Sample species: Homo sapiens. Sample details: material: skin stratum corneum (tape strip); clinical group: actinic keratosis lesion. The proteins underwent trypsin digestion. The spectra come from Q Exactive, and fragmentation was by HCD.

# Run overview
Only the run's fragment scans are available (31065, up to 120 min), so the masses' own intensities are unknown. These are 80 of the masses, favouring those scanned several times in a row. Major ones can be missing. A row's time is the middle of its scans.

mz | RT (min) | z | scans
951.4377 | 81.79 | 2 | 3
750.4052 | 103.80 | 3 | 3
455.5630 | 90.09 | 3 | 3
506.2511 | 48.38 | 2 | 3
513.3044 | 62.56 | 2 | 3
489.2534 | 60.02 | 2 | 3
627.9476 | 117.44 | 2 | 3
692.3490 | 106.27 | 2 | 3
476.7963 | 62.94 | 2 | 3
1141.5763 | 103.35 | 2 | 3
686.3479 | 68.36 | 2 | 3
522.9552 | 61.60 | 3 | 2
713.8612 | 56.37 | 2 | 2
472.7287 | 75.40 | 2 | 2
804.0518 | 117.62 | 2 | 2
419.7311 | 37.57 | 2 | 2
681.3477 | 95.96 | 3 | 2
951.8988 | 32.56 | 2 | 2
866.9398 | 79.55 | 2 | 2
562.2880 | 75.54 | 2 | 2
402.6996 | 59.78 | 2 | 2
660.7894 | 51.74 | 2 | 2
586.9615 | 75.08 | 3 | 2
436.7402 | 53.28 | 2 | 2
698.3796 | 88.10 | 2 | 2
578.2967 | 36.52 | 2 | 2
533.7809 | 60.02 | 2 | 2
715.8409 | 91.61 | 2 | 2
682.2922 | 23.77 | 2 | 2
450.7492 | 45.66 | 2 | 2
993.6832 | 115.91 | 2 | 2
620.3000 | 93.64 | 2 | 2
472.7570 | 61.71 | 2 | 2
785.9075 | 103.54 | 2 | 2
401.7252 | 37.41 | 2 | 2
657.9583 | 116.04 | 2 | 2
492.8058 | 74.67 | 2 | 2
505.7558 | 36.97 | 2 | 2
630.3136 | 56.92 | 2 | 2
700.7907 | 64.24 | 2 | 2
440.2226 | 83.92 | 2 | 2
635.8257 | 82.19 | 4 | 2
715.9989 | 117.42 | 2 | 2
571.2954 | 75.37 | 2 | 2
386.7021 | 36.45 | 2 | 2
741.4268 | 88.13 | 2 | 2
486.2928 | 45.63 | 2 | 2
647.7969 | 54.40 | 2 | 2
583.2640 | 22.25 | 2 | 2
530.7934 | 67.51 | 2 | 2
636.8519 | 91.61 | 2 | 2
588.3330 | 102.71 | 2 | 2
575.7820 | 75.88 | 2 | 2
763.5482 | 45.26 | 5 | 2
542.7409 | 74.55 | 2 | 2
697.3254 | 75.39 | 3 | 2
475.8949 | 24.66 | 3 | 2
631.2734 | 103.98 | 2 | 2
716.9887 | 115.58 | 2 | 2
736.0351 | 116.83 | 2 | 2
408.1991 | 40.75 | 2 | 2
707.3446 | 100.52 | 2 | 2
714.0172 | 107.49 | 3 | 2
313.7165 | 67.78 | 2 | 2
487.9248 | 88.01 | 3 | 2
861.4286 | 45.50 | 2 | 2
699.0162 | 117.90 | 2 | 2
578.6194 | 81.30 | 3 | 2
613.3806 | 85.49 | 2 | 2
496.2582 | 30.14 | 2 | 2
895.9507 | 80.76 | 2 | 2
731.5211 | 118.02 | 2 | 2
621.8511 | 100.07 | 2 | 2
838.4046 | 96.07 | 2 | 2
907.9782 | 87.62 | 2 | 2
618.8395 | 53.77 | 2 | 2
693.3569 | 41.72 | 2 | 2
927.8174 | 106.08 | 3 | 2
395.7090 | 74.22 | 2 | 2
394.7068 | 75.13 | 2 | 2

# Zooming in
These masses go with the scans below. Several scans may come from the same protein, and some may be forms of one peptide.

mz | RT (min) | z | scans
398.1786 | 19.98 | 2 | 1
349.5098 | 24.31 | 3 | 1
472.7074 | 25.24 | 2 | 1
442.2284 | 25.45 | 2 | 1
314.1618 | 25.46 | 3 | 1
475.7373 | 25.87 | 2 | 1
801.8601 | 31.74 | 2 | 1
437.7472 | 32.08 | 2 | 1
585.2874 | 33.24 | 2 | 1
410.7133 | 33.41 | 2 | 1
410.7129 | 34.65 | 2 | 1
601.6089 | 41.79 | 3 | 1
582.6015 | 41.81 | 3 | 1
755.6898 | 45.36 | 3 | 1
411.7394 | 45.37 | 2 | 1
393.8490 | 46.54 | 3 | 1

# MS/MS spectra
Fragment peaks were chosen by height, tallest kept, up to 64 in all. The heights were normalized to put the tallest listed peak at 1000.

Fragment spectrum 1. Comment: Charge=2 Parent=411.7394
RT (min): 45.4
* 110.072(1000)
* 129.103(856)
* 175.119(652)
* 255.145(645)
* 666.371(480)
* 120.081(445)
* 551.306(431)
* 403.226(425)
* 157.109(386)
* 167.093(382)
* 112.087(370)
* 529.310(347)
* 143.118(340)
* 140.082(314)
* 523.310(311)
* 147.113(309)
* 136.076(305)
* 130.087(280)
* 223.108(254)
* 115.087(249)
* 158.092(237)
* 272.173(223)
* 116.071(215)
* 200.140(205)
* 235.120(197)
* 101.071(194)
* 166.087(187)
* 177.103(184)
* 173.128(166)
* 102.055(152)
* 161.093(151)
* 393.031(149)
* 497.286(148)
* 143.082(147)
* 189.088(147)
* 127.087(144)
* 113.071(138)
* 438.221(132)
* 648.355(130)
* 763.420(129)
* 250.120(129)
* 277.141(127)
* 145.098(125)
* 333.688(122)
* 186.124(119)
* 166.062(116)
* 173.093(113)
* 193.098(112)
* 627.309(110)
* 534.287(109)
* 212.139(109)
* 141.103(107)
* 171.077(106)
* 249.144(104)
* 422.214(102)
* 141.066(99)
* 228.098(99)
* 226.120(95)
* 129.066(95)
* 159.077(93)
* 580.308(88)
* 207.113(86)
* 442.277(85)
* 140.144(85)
Labelled peaks:
  110.072 imm(H)
  112.087 imm(R-NH3)
  157.109 y1-H2O
  158.092 y1-NH3
  175.119 y1
  255.145 y2-NH3
  272.173 y2
  277.141 b2-NH3
  333.688 y6²⁺
  403.226 parent-NH3²⁺
  438.221 b4
  442.277 y4
  523.310 a5
  529.310 y5
  551.306 b5
  648.355 b6
  666.371 y6
Shortlist: {"RHSGIPR": 0.99}

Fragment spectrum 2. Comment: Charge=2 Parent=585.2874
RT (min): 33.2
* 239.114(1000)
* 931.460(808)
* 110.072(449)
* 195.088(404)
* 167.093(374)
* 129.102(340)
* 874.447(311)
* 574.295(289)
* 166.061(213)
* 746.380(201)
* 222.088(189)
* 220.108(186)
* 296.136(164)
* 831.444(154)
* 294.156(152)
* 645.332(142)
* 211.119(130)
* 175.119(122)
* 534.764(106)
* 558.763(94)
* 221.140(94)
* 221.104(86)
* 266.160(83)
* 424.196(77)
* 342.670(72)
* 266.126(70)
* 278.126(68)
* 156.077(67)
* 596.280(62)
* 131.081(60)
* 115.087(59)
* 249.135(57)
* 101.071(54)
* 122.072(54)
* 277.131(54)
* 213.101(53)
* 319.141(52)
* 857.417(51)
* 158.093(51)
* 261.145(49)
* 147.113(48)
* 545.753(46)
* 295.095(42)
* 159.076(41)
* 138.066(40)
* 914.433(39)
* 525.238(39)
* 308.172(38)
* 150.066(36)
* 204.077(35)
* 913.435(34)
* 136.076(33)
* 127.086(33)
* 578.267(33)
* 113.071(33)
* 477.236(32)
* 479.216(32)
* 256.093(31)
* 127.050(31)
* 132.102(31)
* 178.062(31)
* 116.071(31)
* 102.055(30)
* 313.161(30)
Labelled peaks:
  101.071 imm(Q)
  110.072 imm(H)
  131.081 int. TG-CO
  158.093 y1-NH3
  159.076 int. TG
  167.093 int. HG-CO
  175.119 y1
  195.088 int. HG
  211.119 a2
  221.104 b2-H2O
  239.114 b2
  278.126 b3-H2O
  296.136 b3
  424.196 b4
  525.238 b5
  534.764 y11²⁺
  574.295 y6
  578.267 b6-H2O
  596.280 b6
  645.332 y7
  746.380 y8
  857.417 y9-NH3
  874.447 y9
  914.433 y10-NH3
  931.460 y10
Shortlist: {"THGQTAPSTGGR": 0.99}

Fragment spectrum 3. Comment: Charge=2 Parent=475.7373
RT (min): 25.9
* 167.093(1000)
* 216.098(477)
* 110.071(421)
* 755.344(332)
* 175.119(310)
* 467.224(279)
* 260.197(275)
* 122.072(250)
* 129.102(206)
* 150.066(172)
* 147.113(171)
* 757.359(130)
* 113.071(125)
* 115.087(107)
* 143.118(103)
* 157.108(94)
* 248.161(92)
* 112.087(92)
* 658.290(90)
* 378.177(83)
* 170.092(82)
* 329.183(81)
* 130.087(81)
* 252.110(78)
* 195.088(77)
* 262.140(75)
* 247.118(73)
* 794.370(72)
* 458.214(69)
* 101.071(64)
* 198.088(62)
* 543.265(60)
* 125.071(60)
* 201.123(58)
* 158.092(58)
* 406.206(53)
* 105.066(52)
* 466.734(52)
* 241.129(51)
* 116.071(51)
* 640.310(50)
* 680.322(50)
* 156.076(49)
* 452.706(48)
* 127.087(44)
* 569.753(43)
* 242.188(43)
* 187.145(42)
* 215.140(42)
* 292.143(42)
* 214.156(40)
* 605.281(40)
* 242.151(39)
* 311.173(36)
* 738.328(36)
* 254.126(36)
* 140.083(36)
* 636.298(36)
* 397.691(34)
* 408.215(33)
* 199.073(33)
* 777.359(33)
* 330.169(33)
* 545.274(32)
Labelled peaks:
  110.071 imm(H)
  112.087 imm(R-NH3)
  157.108 y1-H2O
  158.092 y1-NH3
  175.119 y1
  254.126 b2-NH3
  397.691 y7²⁺
  406.206 y4
  408.215 b3
  466.734 parent-H2O²⁺
  467.224 parent-NH3²⁺
  543.265 y5
  545.274 b4
  680.322 y6
  794.370 y7
Shortlist: {"RNHHGSSR": 0.80, "another sequence or form": 0.20}

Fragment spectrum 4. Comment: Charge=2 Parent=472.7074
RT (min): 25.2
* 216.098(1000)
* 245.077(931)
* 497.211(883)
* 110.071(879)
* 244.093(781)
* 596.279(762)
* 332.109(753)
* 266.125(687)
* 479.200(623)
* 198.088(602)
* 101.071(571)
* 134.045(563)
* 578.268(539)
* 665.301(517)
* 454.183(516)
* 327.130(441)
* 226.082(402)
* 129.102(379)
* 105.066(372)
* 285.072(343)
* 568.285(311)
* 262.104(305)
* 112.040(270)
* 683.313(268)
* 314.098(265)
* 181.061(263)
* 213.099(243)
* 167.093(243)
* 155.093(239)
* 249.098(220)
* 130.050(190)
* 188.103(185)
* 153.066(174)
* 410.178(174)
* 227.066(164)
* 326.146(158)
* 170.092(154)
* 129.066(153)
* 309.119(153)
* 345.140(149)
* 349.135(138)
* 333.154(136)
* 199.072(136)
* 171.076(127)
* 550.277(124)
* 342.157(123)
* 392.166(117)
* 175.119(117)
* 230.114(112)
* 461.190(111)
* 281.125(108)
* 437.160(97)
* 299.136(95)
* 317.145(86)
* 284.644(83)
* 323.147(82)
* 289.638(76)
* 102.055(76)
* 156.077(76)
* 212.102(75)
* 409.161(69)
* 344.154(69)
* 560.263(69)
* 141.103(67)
Labelled peaks:
  101.071 imm(Q)
  110.071 imm(H)
  134.045 y1
  188.103 int. SQ-CO
  198.088 int. SQ-H2O
  216.098 int. SQ
  244.093 y2-H2O
  245.077 y2-NH3
  249.098 b2-NH3
  262.104 y2
  266.125 b2
  289.638 b6-H2O²⁺
  323.147 b3
  332.109 y3-NH3
  333.154 b7-H2O²⁺
  342.157 b7²⁺
  349.135 y3
  392.166 b4-H2O
  410.178 b4
  479.200 b5-H2O
  497.211 b5
  568.285 a6
  578.268 b6-H2O
  596.279 b6
  665.301 b7-H2O
  683.313 b7
Shortlist: {"HQGSSVSQD": 0.99}

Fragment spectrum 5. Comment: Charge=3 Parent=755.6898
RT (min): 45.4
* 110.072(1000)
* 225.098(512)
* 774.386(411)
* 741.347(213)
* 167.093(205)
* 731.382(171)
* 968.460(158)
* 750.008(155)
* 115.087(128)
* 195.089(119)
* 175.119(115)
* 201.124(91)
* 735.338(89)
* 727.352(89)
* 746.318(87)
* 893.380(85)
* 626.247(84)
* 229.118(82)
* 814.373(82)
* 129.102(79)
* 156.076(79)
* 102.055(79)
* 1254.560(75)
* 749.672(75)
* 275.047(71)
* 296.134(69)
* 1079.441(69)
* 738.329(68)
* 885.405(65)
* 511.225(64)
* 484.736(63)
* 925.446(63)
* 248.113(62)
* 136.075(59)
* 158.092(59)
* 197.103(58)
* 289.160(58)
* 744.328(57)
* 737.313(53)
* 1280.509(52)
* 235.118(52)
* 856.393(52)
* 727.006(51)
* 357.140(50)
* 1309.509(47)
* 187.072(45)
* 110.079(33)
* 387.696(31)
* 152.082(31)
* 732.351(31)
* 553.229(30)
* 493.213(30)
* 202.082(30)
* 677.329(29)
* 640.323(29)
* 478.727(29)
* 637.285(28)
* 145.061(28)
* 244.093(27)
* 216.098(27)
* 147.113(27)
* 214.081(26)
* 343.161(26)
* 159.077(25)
Labelled peaks:
  110.072 imm(H)
  158.092 y1-NH3
  175.119 y1
  197.103 a2
  225.098 b2
  289.160 y3
  296.134 b3
  493.213 b5-H2O
  511.225 b5
  626.247 b6
  737.313 b14-H2O²⁺
  746.318 b14²⁺
  749.672 parent-NH3³⁺
  750.008 parent-NH3³⁺ iso1
  814.373 b16-H2O²⁺
Shortlist: {"HSASQDGQ[Deamidated]DTIRGHPGSSRGGR as its M+1 isotope": 0.55, "another sequence or form": 0.45}

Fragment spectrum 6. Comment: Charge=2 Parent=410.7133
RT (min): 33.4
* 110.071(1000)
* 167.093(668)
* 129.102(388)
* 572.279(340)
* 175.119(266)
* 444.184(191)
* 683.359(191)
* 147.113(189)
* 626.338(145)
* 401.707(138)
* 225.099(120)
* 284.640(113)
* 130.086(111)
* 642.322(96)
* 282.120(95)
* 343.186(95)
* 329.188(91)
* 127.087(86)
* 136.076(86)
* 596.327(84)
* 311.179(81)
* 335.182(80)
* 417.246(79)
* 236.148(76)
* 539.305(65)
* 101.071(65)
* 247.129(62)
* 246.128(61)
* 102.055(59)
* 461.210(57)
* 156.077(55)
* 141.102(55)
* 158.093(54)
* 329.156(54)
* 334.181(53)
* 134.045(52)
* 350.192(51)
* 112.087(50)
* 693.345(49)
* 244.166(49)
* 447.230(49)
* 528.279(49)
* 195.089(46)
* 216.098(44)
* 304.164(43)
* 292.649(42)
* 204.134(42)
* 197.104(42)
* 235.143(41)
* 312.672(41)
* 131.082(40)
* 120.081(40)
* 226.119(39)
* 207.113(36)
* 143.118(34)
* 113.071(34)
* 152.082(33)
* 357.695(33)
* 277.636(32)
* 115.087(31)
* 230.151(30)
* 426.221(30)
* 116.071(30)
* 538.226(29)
Labelled peaks:
  110.071 imm(H)
  112.087 imm(R-NH3)
  158.093 y1-NH3
  175.119 y1
  197.104 a2
  225.099 b2
  282.120 b3
  401.707 parent-H2O²⁺
  426.221 y3
  539.305 y4
  596.327 y5
  683.359 y6
Shortlist: {"HSGIGH[Carbamidomethyl]R": 0.60, "another sequence or form": 0.40}

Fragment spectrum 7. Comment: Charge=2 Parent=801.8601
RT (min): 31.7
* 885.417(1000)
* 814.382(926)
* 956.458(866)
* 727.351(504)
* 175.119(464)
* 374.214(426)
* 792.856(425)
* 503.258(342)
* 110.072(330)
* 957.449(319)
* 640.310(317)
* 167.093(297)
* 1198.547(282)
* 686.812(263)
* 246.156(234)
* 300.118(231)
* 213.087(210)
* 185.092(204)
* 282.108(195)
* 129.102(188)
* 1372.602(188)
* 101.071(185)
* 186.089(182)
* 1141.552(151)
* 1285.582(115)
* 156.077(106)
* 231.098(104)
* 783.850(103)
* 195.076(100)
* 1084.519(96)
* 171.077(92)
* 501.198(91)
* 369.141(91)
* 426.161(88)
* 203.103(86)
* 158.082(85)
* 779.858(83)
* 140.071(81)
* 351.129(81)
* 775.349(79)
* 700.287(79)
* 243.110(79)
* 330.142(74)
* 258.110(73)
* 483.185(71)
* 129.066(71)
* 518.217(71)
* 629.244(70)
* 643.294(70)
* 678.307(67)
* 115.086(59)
Labelled peaks:
  101.071 imm(Q)
  110.072 imm(H)
  175.119 y1
  186.089 int. GQ
  203.103 a2
  213.087 b2-H2O
  231.098 b2
  243.110 int. GGQ
  246.156 y2
  258.110 int. EQ
  300.118 b3-H2O
  330.142 int. SGGQ
  374.214 y3
  501.198 b6-H2O
  503.258 y4
  629.244 b7-H2O
  640.310 y5
  643.294 y13²⁺
  678.307 y14-NH3²⁺
  686.812 y14²⁺
  700.287 b8-H2O
  727.351 y6
  792.856 parent-H2O²⁺
  814.382 y7
  885.417 y8
  956.458 y9
  1084.519 y10
  1141.552 y11
  1198.547 y12
  1285.582 y13
  1372.602 y14
Shortlist: {"ETSSGGQAASSHEQAR": 0.99}

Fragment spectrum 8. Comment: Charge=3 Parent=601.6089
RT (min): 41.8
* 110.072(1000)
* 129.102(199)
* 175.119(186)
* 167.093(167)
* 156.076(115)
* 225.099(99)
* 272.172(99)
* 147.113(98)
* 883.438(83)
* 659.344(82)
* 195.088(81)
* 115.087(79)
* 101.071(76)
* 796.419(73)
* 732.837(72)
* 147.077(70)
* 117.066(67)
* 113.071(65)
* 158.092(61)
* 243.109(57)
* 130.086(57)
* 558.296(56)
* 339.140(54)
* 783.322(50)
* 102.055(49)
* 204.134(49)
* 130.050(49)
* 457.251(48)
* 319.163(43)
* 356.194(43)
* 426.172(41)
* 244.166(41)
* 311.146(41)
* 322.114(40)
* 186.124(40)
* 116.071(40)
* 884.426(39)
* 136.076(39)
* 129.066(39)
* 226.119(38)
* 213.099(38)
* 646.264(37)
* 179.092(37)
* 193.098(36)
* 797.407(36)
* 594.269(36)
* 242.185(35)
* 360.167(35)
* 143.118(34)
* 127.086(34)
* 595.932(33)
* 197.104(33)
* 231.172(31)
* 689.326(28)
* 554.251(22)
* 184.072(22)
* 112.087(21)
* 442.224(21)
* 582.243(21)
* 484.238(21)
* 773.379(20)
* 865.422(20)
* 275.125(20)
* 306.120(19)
Labelled peaks:
  101.071 imm(Q)
  110.072 imm(H)
  112.087 imm(R-NH3)
  117.066 a1
  136.076 imm(Y)
  158.092 y1-NH3
  167.093 int. GH-CO
  175.119 y1
  184.072 b2-H2O
  195.088 int. GH
  197.104 int. HS-CO
  225.099 int. HS
  226.119 int. PQ
  275.125 int. HH
  311.146 a3
  339.140 b3
  426.172 b4
  442.224 y8²⁺
  457.251 y4
  558.296 y5
  595.932 parent-NH3³⁺
  646.264 b6
  659.344 y6
  689.326 y12²⁺
  732.837 y13²⁺
  783.322 b7
  796.419 y7
  865.422 y8-H2O
  883.438 y8
Shortlist: {"[Carbamidomethyl]-SGHSGYHHSHTTPQGR": 0.70, "another sequence or form": 0.30}

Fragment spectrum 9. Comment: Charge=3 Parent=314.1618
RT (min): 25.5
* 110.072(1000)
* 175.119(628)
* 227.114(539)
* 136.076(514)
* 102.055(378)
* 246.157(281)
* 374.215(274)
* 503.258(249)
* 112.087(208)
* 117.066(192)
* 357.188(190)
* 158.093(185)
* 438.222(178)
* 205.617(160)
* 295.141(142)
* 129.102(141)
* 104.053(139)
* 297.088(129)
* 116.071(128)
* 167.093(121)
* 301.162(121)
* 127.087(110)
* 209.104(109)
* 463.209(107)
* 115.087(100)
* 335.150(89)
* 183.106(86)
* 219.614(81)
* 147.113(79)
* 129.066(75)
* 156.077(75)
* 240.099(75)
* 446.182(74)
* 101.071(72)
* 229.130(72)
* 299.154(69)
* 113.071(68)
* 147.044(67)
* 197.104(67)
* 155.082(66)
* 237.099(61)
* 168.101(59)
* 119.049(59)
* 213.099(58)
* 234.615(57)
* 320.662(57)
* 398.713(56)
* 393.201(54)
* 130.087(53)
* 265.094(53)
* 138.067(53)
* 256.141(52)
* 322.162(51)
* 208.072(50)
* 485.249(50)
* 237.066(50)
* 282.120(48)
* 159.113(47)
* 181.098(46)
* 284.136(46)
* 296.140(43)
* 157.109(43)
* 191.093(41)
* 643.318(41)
Labelled peaks:
  101.071 imm(Q)
  102.055 imm(E)
  110.072 imm(H)
  112.087 imm(R-NH3)
  117.066 a1
  157.109 y1-H2O
  158.093 y1-NH3
  175.119 y1
  219.614 b3²⁺
  229.130 y2-NH3
  246.157 y2
  284.136 b4²⁺
  301.162 b2
  320.662 y5²⁺
  357.188 y3-NH3
  374.215 y3
  398.713 y6²⁺
  438.222 b3
  485.249 y4-H2O
  503.258 y4
Shortlist: {"[Carbamidomethyl]-SRHEQAR": 0.80, "another sequence or form": 0.20}

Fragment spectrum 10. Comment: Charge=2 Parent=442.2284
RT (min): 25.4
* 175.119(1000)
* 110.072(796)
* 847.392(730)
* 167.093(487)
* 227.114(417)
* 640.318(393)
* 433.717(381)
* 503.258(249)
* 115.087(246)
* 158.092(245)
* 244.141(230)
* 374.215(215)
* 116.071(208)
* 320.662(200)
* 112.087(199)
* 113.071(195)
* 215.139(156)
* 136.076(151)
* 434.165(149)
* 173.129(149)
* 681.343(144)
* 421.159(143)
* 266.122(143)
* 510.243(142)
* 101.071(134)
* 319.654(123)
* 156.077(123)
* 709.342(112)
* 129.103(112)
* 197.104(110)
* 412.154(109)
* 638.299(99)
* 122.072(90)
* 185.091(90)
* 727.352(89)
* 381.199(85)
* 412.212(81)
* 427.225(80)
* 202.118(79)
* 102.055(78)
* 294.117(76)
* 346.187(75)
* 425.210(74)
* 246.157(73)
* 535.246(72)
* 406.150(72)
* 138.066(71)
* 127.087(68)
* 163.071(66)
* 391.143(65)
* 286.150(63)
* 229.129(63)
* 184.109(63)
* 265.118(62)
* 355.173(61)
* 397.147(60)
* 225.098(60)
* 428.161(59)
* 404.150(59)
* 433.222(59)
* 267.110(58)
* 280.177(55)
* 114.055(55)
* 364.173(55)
Labelled peaks:
  101.071 imm(Q)
  102.055 imm(E)
  110.072 imm(H)
  112.087 imm(R-NH3)
  158.092 y1-NH3
  175.119 y1
  227.114 b2-NH3
  229.129 y2-NH3
  244.141 b2
  246.157 y2
  267.110 int. HE
  319.654 b5²⁺
  320.662 y5²⁺
  355.173 b6²⁺
  364.173 b3-NH3
  374.215 y3
  381.199 b3
  433.222 parent-H2O²⁺
  433.717 parent-NH3²⁺
  503.258 y4
  510.243 b4
  638.299 b5
  640.318 y5
  681.343 a6
  709.342 b6
Shortlist: {"SRHEQAR": 0.99}

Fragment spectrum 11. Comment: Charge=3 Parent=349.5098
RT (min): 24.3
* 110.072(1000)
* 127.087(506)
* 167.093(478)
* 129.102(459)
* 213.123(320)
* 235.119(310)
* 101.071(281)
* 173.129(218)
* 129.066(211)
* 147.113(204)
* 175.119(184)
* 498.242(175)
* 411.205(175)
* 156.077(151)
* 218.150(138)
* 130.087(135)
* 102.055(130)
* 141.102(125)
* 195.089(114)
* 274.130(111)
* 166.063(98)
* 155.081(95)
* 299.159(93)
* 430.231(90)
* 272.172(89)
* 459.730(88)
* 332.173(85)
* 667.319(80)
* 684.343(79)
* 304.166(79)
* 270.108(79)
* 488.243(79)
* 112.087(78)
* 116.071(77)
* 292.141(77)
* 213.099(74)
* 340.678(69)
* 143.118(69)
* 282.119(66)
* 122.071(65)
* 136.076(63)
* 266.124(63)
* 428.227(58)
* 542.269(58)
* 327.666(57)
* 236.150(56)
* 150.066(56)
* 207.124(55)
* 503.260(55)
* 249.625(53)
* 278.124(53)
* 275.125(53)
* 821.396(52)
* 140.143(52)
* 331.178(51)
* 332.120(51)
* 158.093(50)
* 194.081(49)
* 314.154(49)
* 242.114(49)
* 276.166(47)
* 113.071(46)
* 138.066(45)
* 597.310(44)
Labelled peaks:
  101.071 a2
  110.072 imm(H)
  129.066 b2
  129.102 y1-H2O
  130.087 y1-NH3
  147.113 y1
  292.141 int. GPH
  411.205 y6²⁺
  428.227 y3
  459.730 y7²⁺
  488.243 y8²⁺
  667.319 y5-NH3
  684.343 y5
  821.396 y6
Shortlist: {"AGPHQQSH[Carbamidomethyl]K": 0.70, "another sequence or form": 0.30}

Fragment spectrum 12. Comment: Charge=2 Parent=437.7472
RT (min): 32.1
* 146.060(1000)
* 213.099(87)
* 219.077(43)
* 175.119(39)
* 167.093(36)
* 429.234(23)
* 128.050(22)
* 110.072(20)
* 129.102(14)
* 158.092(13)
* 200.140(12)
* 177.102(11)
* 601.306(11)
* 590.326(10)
Labelled peaks:
  158.092 y1-NH3
  175.119 y1
  429.234 parent-NH3²⁺
  590.326 y6
  601.306 b6
Shortlist: {"RQASSAVR": 0.90}

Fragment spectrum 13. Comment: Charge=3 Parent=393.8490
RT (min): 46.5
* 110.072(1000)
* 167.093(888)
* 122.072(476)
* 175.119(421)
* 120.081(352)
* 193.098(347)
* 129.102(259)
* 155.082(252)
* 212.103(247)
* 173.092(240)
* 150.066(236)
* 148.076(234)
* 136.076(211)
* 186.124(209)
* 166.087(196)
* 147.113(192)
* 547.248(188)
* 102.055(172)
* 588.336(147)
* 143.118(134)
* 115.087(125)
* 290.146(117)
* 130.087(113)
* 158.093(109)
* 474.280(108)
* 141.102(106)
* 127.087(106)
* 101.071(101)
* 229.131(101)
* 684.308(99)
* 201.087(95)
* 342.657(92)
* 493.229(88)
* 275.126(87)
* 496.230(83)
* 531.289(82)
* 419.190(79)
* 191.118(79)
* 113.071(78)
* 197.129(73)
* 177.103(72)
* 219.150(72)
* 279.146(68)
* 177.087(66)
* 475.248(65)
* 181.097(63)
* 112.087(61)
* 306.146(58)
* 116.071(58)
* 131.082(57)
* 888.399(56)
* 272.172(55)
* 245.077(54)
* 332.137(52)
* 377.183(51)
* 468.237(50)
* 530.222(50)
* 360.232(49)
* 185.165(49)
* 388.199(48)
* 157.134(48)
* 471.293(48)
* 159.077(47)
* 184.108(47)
Labelled peaks:
  101.071 imm(Q)
  102.055 imm(E)
  110.072 imm(H)
  112.087 imm(R-NH3)
  120.081 imm(F)
  158.093 y1-NH3
  167.093 a1
  175.119 y1
  290.146 y2
  342.657 y5²⁺
  419.190 y3
  468.237 a4
  493.229 y8²⁺
  496.230 b4
  530.222 y4-NH3
  547.248 y4
  684.308 y5
  888.399 y7
Shortlist: {"[Carbamidomethyl]-HPGFHQEDR": 0.70, "H[Carbamidomethyl]PGFHQEDR": 0.20}
Positional isomers that this scan does not fully resolve.

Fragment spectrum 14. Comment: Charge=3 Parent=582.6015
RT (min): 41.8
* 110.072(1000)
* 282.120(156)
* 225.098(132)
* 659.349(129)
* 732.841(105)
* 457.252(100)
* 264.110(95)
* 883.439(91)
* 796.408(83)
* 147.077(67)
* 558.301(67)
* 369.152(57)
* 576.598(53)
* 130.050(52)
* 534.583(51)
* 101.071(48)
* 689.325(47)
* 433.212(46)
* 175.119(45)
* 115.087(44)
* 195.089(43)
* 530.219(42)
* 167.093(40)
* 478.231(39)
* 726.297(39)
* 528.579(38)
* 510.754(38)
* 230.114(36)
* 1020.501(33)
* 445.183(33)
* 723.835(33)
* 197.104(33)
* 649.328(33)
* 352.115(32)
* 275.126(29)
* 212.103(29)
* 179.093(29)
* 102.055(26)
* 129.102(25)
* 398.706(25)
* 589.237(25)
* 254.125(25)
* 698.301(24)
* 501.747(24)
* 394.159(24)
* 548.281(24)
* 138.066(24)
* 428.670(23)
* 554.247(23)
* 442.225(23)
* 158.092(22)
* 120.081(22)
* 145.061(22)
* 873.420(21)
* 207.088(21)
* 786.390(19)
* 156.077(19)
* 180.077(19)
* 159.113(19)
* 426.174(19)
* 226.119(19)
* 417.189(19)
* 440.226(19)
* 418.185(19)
Labelled peaks:
  101.071 imm(Q)
  110.072 imm(H)
  145.061 b2
  158.092 y1-NH3
  167.093 int. GH-CO
  175.119 y1
  195.089 int. GH
  197.104 int. HS-CO
  207.088 int. HS-H2O
  225.098 int. HS
  226.119 int. PQ
  254.125 a3
  264.110 b3-H2O
  275.126 int. HH
  282.120 b3
  369.152 b4
  398.706 y7²⁺
  426.174 b5
  440.226 y4-NH3
  442.225 y8²⁺
  445.183 int. HSGY
  457.252 y4
  501.747 y9-H2O²⁺
  510.754 y9²⁺
  534.583 y14³⁺
  558.301 y5
  576.598 parent-H2O³⁺
  589.237 b6
  659.349 y6
  689.325 y12²⁺
  698.301 a7
  723.835 y13-H2O²⁺
  726.297 b7
  732.841 y13²⁺
  796.408 y7
  883.439 y8
  1020.501 y9
Shortlist: {"SGHSGYHHSHTTPQGR": 0.99}

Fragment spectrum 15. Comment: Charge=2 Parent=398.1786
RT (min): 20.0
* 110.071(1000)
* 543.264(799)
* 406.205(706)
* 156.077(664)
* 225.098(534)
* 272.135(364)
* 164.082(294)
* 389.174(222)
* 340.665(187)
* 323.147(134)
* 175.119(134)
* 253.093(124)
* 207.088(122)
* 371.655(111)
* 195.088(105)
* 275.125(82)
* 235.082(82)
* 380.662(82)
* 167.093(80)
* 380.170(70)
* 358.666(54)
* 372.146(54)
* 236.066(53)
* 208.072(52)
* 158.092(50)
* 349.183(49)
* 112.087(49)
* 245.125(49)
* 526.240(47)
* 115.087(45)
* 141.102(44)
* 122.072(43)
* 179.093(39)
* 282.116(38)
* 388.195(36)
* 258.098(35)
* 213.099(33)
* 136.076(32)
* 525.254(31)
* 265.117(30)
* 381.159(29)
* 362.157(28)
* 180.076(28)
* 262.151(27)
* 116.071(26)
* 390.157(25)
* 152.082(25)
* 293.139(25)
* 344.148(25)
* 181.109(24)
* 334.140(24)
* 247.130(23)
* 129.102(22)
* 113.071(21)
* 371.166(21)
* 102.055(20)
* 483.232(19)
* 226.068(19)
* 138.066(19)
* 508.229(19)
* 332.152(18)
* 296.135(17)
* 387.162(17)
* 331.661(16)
Labelled peaks:
  110.071 imm(H)
  112.087 imm(R-NH3)
  158.092 y1-NH3
  167.093 int. HG-CO
  175.119 y1
  195.088 int. HG
  225.098 a2
  235.082 b2-H2O
  236.066 b2-NH3
  245.125 y2-NH3
  247.130 int. HH-CO
  253.093 b2
  262.151 y2
  272.135 y5²⁺
  275.125 int. HH
  331.661 y6-H2O²⁺
  340.665 y6²⁺
  349.183 y3
  362.157 a3
  372.146 b3-H2O
  388.195 y4-H2O
  389.174 parent-H2O²⁺
  406.205 y4
  525.254 y5-H2O
  526.240 y5-NH3
  543.264 y5
Shortlist: {"N[Deamidated]HHGSSR": 0.99}

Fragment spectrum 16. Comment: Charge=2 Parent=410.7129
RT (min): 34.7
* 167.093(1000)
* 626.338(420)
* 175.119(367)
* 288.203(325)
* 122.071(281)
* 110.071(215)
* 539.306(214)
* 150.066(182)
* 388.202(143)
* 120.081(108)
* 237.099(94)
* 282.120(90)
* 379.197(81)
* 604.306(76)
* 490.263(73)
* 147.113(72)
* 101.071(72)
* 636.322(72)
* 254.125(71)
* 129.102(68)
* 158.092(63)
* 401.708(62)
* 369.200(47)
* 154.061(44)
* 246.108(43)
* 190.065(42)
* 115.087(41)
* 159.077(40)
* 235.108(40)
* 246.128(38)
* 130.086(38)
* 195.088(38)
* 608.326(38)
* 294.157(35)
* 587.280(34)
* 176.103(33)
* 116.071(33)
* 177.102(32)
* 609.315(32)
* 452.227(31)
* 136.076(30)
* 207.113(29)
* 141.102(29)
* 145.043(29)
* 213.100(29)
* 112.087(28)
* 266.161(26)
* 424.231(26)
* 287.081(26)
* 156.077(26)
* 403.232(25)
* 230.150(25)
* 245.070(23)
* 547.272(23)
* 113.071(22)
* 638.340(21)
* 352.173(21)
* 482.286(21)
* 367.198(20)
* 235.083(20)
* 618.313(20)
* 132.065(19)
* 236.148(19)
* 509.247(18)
Labelled peaks:
  110.071 imm(H)
  112.087 imm(R-NH3)
  158.092 y1-NH3
  167.093 a1
  175.119 y1
  195.088 int. GH
  254.125 a2
  282.120 b2
  352.173 y3-NH3
  369.200 y3
  401.708 parent-H2O²⁺
  424.231 a4
  452.227 b4
  482.286 y4
  509.247 b5
  539.306 y5
  608.326 y6-H2O
  609.315 y6-NH3
  626.338 y6
Shortlist: {"H[Carbamidomethyl]SGIGHR": 0.60, "[Carbamidomethyl]-HSGIGHR": 0.30}
Positional isomers that this scan does not fully resolve.

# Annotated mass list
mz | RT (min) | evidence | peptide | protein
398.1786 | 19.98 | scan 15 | N[Deamidated]HHGSSR | FLG
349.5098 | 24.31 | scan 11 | AGPHQQSH[Carbamidomethyl]K (uncertain) | FLG, if the peptide is right
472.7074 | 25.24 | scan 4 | HQGSSVSQD | FLG
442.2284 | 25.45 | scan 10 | SRHEQAR | FLG
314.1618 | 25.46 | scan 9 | [Carbamidomethyl]-SRHEQAR (uncertain) | FLG, if the peptide is right
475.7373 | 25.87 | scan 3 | RNHHGSSR (uncertain) | FLG, if the peptide is right
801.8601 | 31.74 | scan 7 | ETSSGGQAASSHEQAR | FLG
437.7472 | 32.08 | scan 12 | RQASSAVR | FLG
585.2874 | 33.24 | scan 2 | THGQTAPSTGGR | FLG
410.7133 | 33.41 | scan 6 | HSGIGH[Carbamidomethyl]R (uncertain) | FLG, if the peptide is right
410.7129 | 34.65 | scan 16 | H[Carbamidomethyl]SGIGHR (site uncertain) | FLG
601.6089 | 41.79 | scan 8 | [Carbamidomethyl]-SGHSGYHHSHTTPQGR (uncertain) | FLG, if the peptide is right
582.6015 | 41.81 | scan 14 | SGHSGYHHSHTTPQGR | FLG
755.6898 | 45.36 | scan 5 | HSASQDGQ[Deamidated]DTIRGHPGSSRGGR as its M+1 isotope (uncertain) | FLG, if the peptide is right
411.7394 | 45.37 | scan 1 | RHSGIPR | FLG
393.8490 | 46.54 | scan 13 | [Carbamidomethyl]-HPGFHQEDR (site uncertain) | FLG

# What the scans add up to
- Scans 1, 2, 4, 7, 10, 12, 13, 14, 15 and 16: 10 peptides of Filaggrin (FLG, P20930). These scans cover residues 1011-1026, 1045-1059, 1265-1273, 1293-1299, 1308-1316, 1370-1376, 1454-1465, 1468-1474 and 1512-1527 of its 4061 residues. Scans 3, 5, 6, 8, 9 and 11 may belong here too.